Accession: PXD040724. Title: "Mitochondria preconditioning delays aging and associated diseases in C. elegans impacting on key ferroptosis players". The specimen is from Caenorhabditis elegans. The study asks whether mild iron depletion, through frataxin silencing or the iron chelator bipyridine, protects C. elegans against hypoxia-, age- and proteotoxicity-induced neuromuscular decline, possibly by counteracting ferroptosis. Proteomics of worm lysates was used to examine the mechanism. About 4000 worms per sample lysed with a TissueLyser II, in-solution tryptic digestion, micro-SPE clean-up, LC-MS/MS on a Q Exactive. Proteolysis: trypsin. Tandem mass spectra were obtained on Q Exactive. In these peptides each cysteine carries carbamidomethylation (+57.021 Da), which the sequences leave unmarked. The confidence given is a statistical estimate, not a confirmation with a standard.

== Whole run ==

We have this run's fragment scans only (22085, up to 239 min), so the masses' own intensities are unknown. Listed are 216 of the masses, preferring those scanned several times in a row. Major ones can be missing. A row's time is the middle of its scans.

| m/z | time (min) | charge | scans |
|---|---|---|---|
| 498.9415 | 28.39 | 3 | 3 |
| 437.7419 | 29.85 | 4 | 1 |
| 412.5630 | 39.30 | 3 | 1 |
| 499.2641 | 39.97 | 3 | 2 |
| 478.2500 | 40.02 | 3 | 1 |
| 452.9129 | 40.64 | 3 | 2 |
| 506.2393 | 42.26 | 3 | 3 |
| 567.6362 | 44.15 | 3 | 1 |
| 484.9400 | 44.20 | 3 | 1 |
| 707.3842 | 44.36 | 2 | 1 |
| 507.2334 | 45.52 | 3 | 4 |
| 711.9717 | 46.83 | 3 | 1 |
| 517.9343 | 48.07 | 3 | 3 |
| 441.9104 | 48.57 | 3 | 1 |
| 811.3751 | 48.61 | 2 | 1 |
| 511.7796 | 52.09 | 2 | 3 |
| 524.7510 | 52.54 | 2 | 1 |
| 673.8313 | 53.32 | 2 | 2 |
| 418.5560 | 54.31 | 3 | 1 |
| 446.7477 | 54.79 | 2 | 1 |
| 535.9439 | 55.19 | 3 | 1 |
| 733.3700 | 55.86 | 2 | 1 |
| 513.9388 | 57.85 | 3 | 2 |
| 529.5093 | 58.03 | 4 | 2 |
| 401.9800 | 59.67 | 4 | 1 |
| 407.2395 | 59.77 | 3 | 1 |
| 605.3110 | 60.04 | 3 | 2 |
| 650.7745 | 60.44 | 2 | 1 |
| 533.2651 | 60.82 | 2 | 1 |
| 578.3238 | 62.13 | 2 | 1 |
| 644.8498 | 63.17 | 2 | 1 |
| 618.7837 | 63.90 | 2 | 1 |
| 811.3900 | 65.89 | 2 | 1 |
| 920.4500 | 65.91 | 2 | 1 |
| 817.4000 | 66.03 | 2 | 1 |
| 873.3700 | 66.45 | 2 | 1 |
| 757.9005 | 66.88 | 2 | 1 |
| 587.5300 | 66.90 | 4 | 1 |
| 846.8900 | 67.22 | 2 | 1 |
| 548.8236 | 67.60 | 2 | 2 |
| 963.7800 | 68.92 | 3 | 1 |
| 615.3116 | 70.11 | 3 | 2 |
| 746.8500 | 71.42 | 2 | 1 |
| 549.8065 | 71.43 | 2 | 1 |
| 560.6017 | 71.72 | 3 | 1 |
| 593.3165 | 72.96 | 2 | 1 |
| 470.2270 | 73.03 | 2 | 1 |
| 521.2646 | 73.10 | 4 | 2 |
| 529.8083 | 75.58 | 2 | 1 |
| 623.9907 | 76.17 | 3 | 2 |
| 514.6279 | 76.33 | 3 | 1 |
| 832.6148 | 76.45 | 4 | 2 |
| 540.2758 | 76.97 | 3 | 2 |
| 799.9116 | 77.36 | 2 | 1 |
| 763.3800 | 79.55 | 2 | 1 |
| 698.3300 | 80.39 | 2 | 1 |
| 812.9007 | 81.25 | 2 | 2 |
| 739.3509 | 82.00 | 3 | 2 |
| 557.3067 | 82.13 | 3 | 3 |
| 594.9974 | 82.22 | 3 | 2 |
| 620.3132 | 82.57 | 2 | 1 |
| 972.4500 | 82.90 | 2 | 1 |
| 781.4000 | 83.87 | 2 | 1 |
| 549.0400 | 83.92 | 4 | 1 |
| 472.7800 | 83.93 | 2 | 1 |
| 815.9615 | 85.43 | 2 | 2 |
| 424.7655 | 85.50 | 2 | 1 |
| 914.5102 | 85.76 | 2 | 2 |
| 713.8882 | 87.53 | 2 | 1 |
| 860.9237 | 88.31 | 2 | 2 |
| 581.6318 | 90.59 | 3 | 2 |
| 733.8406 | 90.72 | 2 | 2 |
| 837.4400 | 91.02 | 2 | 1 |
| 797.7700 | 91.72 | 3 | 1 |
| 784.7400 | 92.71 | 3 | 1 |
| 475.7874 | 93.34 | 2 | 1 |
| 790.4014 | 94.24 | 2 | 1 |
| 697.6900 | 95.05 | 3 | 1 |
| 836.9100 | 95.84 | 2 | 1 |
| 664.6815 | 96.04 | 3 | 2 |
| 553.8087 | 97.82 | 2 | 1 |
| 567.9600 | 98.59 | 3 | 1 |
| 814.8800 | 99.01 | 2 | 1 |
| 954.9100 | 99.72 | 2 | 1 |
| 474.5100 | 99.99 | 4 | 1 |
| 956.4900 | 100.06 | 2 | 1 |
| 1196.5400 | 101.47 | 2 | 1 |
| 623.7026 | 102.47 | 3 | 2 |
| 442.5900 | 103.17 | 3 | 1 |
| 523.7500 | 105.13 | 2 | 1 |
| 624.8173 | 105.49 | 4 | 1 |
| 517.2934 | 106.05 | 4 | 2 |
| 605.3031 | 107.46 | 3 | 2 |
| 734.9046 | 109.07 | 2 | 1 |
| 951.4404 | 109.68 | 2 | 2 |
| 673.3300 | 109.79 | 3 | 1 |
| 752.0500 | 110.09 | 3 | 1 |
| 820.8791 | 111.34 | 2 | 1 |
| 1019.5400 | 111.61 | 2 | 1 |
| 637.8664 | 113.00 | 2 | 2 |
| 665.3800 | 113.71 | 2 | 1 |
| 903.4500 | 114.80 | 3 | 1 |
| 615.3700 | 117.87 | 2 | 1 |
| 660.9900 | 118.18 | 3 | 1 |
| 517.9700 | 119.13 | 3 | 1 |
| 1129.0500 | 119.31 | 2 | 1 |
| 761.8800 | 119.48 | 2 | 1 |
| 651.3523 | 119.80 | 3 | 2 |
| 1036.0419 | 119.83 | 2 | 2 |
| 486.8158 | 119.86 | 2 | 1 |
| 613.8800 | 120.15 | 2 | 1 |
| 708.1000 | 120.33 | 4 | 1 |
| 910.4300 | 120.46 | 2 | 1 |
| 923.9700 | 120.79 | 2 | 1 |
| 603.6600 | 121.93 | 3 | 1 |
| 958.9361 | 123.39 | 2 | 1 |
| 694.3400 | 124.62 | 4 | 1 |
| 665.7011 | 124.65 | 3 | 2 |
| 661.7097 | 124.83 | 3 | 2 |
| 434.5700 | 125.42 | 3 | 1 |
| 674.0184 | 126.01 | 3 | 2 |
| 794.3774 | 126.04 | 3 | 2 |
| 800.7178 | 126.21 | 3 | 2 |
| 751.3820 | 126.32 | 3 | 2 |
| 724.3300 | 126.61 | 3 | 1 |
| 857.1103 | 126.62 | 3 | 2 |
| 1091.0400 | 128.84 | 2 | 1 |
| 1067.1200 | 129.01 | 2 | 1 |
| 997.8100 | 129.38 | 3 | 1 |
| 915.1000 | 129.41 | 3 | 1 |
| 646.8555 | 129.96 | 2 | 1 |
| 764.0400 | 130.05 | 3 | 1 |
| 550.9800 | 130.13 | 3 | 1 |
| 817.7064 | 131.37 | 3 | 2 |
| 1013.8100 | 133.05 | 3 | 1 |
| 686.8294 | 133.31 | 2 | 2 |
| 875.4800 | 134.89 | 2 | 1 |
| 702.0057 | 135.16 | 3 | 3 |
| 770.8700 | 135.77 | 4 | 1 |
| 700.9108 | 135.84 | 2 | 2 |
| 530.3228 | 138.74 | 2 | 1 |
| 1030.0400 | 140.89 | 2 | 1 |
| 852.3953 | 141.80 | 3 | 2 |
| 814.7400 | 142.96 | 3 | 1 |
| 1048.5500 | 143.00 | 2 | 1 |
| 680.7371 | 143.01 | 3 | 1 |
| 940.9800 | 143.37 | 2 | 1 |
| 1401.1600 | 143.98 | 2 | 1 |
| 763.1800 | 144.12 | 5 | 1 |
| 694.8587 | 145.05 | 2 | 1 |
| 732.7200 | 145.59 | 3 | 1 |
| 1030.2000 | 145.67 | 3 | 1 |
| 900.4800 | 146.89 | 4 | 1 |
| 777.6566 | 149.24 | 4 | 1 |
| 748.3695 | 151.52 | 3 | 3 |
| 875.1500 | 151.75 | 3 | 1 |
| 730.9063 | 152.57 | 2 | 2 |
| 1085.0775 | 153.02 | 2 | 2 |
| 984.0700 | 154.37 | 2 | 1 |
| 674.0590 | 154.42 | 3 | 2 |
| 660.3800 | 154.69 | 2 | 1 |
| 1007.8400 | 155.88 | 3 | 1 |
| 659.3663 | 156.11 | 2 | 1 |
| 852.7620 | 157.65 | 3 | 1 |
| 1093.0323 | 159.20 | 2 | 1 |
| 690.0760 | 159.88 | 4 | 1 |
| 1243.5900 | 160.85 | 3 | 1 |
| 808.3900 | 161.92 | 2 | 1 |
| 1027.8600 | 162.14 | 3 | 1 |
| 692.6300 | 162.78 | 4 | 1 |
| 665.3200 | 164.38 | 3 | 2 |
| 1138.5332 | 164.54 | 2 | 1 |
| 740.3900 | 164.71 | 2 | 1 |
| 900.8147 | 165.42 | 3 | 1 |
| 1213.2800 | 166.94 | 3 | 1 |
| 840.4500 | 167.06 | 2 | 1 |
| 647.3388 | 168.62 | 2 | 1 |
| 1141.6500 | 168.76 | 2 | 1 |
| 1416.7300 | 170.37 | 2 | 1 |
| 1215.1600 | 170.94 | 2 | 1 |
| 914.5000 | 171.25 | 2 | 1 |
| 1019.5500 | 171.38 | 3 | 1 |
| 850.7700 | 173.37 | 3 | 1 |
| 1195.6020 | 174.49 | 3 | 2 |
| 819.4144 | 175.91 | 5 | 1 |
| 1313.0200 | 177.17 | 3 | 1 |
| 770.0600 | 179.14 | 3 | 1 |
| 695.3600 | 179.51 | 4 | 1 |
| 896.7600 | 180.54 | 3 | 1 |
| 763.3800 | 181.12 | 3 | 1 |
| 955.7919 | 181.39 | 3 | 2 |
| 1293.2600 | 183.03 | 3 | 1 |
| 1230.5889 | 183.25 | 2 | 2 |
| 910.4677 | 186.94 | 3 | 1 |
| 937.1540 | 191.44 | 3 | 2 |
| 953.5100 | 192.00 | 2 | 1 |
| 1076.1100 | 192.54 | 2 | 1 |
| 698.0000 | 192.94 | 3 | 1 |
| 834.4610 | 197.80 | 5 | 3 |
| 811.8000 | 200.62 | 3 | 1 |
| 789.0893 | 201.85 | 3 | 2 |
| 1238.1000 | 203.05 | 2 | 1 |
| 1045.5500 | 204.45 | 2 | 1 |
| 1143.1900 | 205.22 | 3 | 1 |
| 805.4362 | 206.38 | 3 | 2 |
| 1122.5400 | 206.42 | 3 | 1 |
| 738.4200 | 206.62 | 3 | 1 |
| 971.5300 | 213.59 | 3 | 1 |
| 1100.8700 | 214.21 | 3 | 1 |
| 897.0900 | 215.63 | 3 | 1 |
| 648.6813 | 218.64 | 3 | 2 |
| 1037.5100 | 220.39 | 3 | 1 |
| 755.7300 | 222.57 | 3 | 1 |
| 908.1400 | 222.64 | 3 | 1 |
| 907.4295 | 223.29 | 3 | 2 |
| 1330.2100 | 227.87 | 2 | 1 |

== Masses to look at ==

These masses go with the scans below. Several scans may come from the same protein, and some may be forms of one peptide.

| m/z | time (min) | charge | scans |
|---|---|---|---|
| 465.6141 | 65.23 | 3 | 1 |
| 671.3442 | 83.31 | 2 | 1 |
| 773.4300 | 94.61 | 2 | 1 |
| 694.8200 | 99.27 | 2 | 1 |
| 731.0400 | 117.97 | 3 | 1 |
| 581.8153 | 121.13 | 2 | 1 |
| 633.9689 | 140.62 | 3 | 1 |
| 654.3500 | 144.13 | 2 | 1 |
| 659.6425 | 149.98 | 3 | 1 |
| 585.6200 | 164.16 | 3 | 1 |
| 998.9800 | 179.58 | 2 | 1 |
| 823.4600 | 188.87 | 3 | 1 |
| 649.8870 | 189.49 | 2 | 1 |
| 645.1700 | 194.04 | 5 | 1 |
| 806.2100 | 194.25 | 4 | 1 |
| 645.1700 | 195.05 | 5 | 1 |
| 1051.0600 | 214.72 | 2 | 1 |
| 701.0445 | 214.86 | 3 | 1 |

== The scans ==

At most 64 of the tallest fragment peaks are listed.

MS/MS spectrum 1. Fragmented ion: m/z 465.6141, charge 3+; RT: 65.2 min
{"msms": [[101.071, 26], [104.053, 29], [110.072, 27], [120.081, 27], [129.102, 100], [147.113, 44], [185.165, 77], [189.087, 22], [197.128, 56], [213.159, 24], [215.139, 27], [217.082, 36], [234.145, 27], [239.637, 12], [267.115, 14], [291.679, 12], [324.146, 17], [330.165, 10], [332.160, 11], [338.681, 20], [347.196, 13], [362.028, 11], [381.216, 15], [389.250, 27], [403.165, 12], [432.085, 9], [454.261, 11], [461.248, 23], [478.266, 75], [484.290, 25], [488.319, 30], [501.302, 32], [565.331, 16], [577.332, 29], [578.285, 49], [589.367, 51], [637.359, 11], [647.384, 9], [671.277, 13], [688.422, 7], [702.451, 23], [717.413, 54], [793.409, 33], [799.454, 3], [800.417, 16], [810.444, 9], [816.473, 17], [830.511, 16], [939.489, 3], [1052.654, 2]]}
Peptide candidates:
1. KLWHQLTVLTR, probability 0.99
Assigned peaks:
589.367 → y5
488.319 → y4
577.332 → y9^2
110.072 → immonium H
389.250 → y3
101.071 → immonium Q
484.290 → y8^2
702.451 → y6
338.681 → b5-NH3^2
830.511 → y7
347.196 → b5^2
454.261 → b7^2
Likely also present: SKVSVVSEVPFSK, 3+, precursor 464.93. Ions: y1 147.113, y2 234.145, y3 381.216, y4 478.266, b5 501.302, y7 793.409

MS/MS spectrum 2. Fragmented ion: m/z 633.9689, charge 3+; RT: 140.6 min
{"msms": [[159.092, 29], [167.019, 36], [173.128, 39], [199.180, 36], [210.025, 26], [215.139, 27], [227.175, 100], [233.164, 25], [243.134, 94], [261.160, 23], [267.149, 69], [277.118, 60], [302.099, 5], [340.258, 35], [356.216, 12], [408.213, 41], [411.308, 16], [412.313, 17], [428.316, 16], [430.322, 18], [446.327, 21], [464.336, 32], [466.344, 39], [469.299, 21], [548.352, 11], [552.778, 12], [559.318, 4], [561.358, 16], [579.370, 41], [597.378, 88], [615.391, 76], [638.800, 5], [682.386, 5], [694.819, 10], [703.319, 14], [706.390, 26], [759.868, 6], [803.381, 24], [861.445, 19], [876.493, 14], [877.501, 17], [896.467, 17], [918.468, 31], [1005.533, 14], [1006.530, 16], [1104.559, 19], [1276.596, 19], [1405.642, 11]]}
Peptide candidates:
1. FFSLEGDWGGWDDLKK, probability 0.90
Assigned peaks:
267.149 → a2
918.468 → y8
159.092 → immonium W
803.381 → y14^2
861.445 → y7
1104.559 → y9
1276.596 → y11
703.319 → y12^2
552.778 → y9^2
1405.642 → y12
694.819 → y12-NH3^2
759.868 → y13^2
638.800 → y11^2

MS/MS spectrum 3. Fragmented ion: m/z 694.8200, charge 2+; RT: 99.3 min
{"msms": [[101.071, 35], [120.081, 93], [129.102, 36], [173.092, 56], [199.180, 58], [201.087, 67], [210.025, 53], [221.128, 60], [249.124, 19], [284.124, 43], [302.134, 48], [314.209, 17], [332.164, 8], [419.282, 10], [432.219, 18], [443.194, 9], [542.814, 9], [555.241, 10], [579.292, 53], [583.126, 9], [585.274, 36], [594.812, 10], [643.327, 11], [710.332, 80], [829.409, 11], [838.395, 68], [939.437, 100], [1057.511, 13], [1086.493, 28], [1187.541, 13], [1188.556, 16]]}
Peptide candidates:
1. AETFTQMFQER selected as M+1, probability 0.99
Assigned peaks:
939.437 → y7
120.081 → immonium F
710.332 → y5
838.395 → y6
201.087 → b2
221.128 → internal-TF-CO
173.092 → a2
579.292 → y4
302.134 → b3
284.124 → b3-H2O
585.274 → y9-H2O^2
101.071 → immonium Q
1086.493 → y8
249.124 → internal-TF
432.219 → y3
1187.541 → y9

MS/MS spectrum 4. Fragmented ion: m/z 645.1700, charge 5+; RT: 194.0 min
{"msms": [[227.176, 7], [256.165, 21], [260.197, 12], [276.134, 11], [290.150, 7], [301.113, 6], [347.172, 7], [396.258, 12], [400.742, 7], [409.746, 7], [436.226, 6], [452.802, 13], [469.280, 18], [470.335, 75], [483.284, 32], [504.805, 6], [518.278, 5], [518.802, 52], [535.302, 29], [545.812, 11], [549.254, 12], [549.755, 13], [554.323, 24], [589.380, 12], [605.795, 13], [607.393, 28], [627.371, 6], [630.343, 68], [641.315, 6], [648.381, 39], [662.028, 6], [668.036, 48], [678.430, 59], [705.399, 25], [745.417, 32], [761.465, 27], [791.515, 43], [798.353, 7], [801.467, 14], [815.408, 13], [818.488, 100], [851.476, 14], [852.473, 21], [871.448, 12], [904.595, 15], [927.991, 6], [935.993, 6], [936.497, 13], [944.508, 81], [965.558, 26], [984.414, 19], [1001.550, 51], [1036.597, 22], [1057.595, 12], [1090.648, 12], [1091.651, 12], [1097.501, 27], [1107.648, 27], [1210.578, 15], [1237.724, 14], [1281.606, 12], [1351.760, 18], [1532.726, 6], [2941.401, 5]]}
Peptide candidates:
1. QVHAVLLGFAALLGENVHNFGELLAHPILK selected as M+1, probability 0.95
Assigned peaks:
818.488 → b8
944.508 → y17^2
470.335 → y4
678.430 → y6
518.802 → b10^2
791.515 → y7
648.381 → b6
483.284 → b9^2
535.302 → b5
607.393 → y5
761.465 → b7
1107.648 → b11
965.558 → b9
705.399 → y19^3
554.323 → b11^2
1036.597 → b10
256.165 → internal-AAL
1351.760 → y12
904.595 → y8
851.476 → y15^2
1237.724 → y11
801.467 → b8-NH3
452.802 → y8^2
936.497 → y17-NH3^2 isotope
260.197 → y2
396.258 → y7^2
1091.651 → y10 isotope
1090.648 → y10
1057.595 → y19^2
545.812 → b11-NH3^2
276.134 → internal-GFA
290.150 → internal-FAA
227.176 → internal-LL
409.746 → b8^2
347.172 → internal-GFAA
400.742 → b8-H2O^2
935.993 → y17-NH3^2
662.028 → b19^3
436.226 → b4
301.113 → internal-GEN
518.278 → b5-NH3

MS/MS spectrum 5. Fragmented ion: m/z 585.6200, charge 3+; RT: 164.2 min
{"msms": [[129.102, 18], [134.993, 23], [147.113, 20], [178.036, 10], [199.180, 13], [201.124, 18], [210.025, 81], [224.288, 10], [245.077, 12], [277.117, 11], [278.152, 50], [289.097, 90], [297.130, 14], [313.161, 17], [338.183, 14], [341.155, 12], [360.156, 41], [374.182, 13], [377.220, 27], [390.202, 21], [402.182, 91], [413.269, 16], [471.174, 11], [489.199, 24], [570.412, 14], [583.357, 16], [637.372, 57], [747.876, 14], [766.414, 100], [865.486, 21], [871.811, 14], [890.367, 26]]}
Peptide candidates:
1. CQIPFDEVEFLVMK, probability 0.99
Assigned peaks:
766.414 → y6
402.182 → b3
289.097 → b2
637.372 → y5
278.152 → y2
360.156 → internal-PFD
377.220 → y3
890.367 → b7
489.199 → internal-PFDE
390.202 → internal-EFL
865.486 → y7
147.113 → y1
129.102 → y1-H2O
374.182 → a3
245.077 → internal-DE
277.117 → internal-EF

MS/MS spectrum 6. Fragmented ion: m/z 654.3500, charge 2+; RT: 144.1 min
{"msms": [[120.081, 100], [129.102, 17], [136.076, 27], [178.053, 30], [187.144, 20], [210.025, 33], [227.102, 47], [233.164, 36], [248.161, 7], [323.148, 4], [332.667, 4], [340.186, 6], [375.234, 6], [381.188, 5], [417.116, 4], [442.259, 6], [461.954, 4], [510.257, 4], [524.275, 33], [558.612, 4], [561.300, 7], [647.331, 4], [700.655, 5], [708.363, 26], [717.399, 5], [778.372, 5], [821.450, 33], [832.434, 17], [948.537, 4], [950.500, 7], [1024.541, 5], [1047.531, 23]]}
Peptide candidates:
1. FLPEIFADSLR, probability 0.99
Assigned peaks:
120.081 → immonium F
227.102 → internal-PE
233.164 → a2
524.275 → y9^2
821.450 → y7
708.363 → y6
1047.531 → y9
950.500 → y8
561.300 → y5
340.186 → internal-LPE
375.234 → y3

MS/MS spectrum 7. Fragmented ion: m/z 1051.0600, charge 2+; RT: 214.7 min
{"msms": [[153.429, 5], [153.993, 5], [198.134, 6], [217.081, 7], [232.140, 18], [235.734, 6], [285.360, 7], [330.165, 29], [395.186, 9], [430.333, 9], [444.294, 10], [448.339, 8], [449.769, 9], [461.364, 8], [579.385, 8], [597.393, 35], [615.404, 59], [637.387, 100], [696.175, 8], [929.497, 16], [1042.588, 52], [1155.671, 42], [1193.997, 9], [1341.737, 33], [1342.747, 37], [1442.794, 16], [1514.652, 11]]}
Peptide candidates:
1. TDLLDTTWILENLELVGR, probability 0.99
Assigned peaks:
1042.588 → y9
1155.671 → y10
1342.747 → y11 isotope
1341.737 → y11
330.165 → b3
232.140 → y2
1442.794 → y12
929.497 → y8
444.294 → y4
217.081 → b2

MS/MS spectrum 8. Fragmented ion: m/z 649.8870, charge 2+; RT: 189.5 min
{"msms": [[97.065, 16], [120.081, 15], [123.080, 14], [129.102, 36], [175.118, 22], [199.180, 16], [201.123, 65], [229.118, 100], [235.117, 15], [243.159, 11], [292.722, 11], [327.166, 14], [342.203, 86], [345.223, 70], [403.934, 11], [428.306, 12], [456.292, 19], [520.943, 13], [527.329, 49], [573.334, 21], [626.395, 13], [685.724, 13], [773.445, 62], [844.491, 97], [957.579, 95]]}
Peptide candidates:
1. DLILASLLDGIR, probability 0.99
Assigned peaks:
229.118 → b2
844.491 → y8
957.579 → y9
342.203 → b3
345.223 → y3
201.123 → a2
773.445 → y7
527.329 → y10-NH3^2
175.118 → y1
573.334 → y5

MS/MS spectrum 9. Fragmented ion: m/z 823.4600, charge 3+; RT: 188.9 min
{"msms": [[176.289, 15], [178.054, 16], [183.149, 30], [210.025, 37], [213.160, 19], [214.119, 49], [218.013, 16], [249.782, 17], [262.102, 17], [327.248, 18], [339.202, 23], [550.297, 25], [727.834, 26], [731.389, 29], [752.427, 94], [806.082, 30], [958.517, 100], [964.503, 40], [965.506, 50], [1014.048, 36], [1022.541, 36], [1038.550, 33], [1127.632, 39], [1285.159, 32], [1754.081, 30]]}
Peptide candidates:
1. VNPLQLVEICISIAQNIATKDK selected as M+1, probability 0.60
Assigned peaks:
958.517 → y17^2
214.119 → b2
1127.632 → y20^2
1014.048 → y18-NH3^2
1022.541 → y18^2
731.389 → y13^2
339.202 → internal-PLQ

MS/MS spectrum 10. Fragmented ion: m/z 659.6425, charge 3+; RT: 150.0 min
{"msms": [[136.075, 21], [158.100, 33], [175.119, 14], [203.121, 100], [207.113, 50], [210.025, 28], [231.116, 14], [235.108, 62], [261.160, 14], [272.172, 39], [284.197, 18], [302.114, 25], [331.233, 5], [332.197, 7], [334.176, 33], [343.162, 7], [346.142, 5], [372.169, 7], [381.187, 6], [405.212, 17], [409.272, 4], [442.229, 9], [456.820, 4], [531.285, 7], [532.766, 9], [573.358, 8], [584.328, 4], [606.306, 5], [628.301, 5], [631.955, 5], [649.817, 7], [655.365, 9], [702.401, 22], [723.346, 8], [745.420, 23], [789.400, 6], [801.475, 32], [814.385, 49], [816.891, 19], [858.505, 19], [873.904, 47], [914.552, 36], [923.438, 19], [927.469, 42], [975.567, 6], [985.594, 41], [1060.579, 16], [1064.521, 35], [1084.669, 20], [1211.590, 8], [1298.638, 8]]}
Peptide candidates:
1. MVDWFSFHLSNFQYR, probability 0.99
Assigned peaks:
203.121 → a2
814.385 → y6
873.904 → y13^2
927.469 → y7
1064.521 → y8
136.075 → immonium Y
923.438 → y14^2
175.119 → y1
231.116 → b2
532.766 → y8^2
723.346 → y11^2
1298.638 → y10
1211.590 → y9
372.169 → internal-SFH
649.817 → y10^2
606.306 → y9^2
346.142 → b3
Likely also present: AYVALVEELIAK, 2+, precursor 659.89. Ions: b2 235.108, y3 331.233, b3 334.176, b4 405.212, y5 573.358, y6 702.401, y7 801.475, y8 914.552, y9 985.594

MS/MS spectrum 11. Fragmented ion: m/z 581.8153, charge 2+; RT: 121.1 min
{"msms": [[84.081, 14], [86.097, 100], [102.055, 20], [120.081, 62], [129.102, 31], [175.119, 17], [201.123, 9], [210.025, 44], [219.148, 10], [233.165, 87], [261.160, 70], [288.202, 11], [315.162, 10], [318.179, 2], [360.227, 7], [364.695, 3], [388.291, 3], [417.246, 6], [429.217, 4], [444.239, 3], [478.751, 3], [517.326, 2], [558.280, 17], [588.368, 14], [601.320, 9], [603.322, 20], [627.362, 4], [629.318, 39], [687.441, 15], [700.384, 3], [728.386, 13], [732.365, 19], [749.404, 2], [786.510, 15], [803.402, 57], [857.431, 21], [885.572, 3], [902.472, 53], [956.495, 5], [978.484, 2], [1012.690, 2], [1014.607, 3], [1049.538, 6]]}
Peptide candidates:
1. LFVAEWELR, probability 0.99
Assigned peaks:
86.097 → immonium L/I
233.165 → a2
261.160 → b2
120.081 → immonium F
803.402 → y6
902.472 → y7
102.055 → immonium E
603.322 → y4
732.365 → y5
175.119 → y1
288.202 → y2
360.227 → b3
1049.538 → y8
417.246 → y3
318.179 → internal-FVA

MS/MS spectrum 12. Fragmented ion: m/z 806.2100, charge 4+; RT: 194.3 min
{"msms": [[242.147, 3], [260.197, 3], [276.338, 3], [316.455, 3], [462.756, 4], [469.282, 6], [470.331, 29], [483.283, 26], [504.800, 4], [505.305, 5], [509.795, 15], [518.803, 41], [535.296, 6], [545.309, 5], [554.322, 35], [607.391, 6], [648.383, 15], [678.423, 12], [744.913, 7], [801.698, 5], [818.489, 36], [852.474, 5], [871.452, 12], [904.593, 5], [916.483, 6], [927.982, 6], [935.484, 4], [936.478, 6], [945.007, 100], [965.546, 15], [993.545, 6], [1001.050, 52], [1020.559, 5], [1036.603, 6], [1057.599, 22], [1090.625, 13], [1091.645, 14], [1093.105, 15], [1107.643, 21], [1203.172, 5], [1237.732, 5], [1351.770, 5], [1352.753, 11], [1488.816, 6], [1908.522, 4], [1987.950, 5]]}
Peptide candidates:
1. QVHAVLLGFAALLGENVHNFGELLAHPILK selected as M+1, probability 0.95
Assigned peaks:
1001.050 → y18^2
518.803 → b10^2
818.489 → b8
554.322 → b11^2
470.331 → y4
483.283 → b9^2
1057.599 → y19^2
1107.643 → b11
509.795 → b10-H2O^2
1093.105 → y20^2
965.546 → b9
648.383 → b6
1090.625 → b11-NH3
678.423 → y6
744.913 → y13^2
607.391 → y5
1036.603 → b10
1488.816 → y13
535.296 → b5
545.309 → b11-H2O^2
1351.770 → y12
1237.732 → y11
801.698 → precursor-NH3^4
904.593 → y8
935.484 → y17-H2O^2
260.197 → y2

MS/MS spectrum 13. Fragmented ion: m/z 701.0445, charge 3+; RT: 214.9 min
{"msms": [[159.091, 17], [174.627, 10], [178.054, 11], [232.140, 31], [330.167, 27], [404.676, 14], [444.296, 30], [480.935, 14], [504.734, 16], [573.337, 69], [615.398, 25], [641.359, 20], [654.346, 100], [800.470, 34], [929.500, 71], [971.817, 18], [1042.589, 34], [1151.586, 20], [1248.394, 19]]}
The same neutral mass as scan 7, in a different charge state and at about the same time. Shared peaks include scan 7's b3, y2, y4, y8 and y9.
Peptide candidates:
1. TDLLDTTWILENLELVGR, probability 0.90
Assigned peaks:
929.500 → y8
573.337 → y5
1042.589 → y9
800.470 → y7
232.140 → y2
444.296 → y4
330.167 → b3
159.091 → immonium W

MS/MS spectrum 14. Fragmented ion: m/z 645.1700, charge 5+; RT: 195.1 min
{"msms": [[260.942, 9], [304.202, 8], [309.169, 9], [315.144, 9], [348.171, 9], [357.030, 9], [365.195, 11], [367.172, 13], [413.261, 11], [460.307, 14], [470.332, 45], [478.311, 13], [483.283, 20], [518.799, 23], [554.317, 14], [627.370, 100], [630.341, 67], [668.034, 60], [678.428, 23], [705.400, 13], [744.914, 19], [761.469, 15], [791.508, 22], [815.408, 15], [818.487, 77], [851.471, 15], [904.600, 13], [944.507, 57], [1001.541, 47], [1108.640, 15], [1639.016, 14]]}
Peptide candidates:
1. QVHAVLLGFAALLGENVHNFGELLAHPILK selected as M+1, probability 0.90
Assigned peaks:
818.487 → b8
944.507 → y17^2
470.332 → y4
518.799 → b10^2
678.428 → y6
791.508 → y7
483.283 → b9^2
744.914 → y13^2
851.471 → y15^2
761.469 → b7
554.317 → b11^2
705.400 → y19^3
904.600 → y8
365.195 → b3
348.171 → b3-NH3
304.202 → y5^2

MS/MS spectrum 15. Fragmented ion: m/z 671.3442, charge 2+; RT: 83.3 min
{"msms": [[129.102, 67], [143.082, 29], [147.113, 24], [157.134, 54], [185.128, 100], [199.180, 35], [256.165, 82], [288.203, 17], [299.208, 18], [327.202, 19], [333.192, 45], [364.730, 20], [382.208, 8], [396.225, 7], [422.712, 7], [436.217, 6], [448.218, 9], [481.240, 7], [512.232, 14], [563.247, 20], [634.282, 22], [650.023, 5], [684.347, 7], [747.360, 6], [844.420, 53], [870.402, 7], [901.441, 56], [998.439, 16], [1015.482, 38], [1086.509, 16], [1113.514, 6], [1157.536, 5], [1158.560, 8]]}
Peptide candidates:
1. LAAANGPLADDWK, probability 0.99
Assigned peaks:
185.128 → b2
256.165 → b3
129.102 → y1-H2O
901.441 → y8
157.134 → a2
844.420 → y7
333.192 → y2
1015.482 → y9
143.082 → internal-AA
147.113 → y1
634.282 → y5
563.247 → y4
327.202 → b4
299.208 → a4
512.232 → internal-PLADD
448.218 → y3
382.208 → internal-NGPL
422.712 → y7^2
481.240 → b6-NH3
747.360 → y6

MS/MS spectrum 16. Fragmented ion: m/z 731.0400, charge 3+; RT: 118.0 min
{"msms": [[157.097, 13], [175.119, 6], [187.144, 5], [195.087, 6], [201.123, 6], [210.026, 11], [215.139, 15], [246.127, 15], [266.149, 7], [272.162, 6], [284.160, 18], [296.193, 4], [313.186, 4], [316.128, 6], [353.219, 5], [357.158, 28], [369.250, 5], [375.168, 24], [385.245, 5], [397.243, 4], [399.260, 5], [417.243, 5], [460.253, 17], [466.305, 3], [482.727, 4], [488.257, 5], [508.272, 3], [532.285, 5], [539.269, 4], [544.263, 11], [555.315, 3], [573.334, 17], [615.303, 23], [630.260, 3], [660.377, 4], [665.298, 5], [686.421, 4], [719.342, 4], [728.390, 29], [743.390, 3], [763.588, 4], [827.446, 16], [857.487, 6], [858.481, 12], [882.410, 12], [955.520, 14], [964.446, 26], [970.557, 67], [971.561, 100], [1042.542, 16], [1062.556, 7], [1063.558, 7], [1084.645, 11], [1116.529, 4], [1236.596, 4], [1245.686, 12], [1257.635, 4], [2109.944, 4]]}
Peptide candidates:
1. GHNQEVALDLASQVIATHMR selected as M+1, probability 0.99
Assigned peaks:
728.390 → y6
964.446 → b9
615.303 → y5
827.446 → y7
1042.542 → y9
955.520 → y8
544.263 → y4
195.087 → b2
175.119 → y1
272.162 → internal-LAS
385.245 → internal-VIAT
665.298 → b6
482.727 → b9^2
539.269 → b10^2

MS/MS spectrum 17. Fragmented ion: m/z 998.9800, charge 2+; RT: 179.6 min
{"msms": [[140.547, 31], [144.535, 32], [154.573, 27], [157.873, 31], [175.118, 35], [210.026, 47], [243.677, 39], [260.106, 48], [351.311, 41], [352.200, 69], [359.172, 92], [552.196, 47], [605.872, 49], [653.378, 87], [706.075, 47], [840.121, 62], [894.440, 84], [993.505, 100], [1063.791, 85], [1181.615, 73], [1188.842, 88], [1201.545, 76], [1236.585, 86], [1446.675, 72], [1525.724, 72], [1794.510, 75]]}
Peptide candidates:
1. MQVIDCSAVVGWLFDEK, probability 0.90
Assigned peaks:
993.505 → y8
359.172 → b3
894.440 → y7
1525.724 → y13
260.106 → b2

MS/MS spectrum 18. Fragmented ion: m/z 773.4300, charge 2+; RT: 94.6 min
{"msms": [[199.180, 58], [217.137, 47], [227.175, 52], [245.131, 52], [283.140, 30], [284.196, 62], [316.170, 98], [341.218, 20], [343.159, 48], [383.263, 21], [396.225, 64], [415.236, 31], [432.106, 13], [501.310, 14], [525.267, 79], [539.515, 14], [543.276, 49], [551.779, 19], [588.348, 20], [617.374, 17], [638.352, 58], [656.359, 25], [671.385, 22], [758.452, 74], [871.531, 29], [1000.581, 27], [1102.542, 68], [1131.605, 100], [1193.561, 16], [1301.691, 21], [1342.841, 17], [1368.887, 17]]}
Peptide candidates:
1. LMAVMELAVSRPTK, probability 0.99
Assigned peaks:
1131.605 → y10
316.170 → b3
758.452 → y7
284.196 → internal-LAV
245.131 → b2
217.137 → a2
415.236 → b4
871.531 → y8
1000.581 → y9
588.348 → y5
501.310 → y4

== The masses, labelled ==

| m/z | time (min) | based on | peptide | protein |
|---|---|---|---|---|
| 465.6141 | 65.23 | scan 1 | KLWHQLTVLTR | rpn-9 |
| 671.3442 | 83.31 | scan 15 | LAAANGPLADDWK | rpn-9 |
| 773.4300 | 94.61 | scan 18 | LMAVMELAVSRPTK | rpn-9 |
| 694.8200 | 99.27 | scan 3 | AETFTQMFQER selected as M+1 | ncbp-1 |
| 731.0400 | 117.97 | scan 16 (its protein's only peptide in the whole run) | GHNQEVALDLASQVIATHMR selected as M+1 | Non-structural maintenance of chromosomes element 4 (O45367) (rests on one peptide) |
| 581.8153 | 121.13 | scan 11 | LFVAEWELR | rpn-9 |
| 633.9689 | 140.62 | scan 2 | FFSLEGDWGGWDDLKK | rpn-9 |
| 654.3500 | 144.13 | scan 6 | FLPEIFADSLR | rme-8 |
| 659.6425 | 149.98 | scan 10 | MVDWFSFHLSNFQYR | ncbp-1 |
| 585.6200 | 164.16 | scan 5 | CQIPFDEVEFLVMK | rpn-9 |
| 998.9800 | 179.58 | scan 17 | MQVIDCSAVVGWLFDEK | ncbp-1 |
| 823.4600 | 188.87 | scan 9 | VNPLQLVEICISIAQNIATKDK selected as M+1 (uncertain) | rpn-9, if the peptide is right |
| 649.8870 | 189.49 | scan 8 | DLILASLLDGIR | rme-8 |
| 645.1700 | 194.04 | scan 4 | QVHAVLLGFAALLGENVHNFGELLAHPILK selected as M+1 | rpn-9 |
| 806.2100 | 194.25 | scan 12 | QVHAVLLGFAALLGENVHNFGELLAHPILK selected as M+1 | rpn-9 |
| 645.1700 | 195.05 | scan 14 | QVHAVLLGFAALLGENVHNFGELLAHPILK selected as M+1 | rpn-9 |
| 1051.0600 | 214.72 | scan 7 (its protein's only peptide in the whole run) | TDLLDTTWILENLELVGR | Non-structural maintenance of chromosomes element 4 (O45367) (rests on one peptide) |
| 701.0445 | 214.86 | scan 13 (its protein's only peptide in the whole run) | TDLLDTTWILENLELVGR | Non-structural maintenance of chromosomes element 4 (O45367) (rests on one peptide) |

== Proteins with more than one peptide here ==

- Scans 1, 2, 4, 5, 11, 12, 14, 15 and 18: 7 peptides of 26S proteasome non-ATPase regulatory subunit 13 (rpn-9, Q22253). These scans cover residues 11-23, 32-42, 62-70, 203-232, 257-272, 283-296 and 309-322 of its 387 residues. Scan 9 may belong here too.
- Scans 3, 10 and 17: 3 peptides of Nuclear cap-binding protein subunit 1 (ncbp-1, O01763). These scans cover residues 417-431, 502-512 and 606-622 of its 798 residues.
- Scans 6 and 8: 2 peptides of Endocytosis protein RME-8 (rme-8, G5ED36). These scans cover residues 315-326 and 1934-1944 of its 2279 residues.
- Scans 7, 13 and 16: 2 peptides of Non-structural maintenance of chromosomes element 4 (CELE_F14H3.6, O45367). These scans cover residues 102-119 and 158-177 of its 245 residues.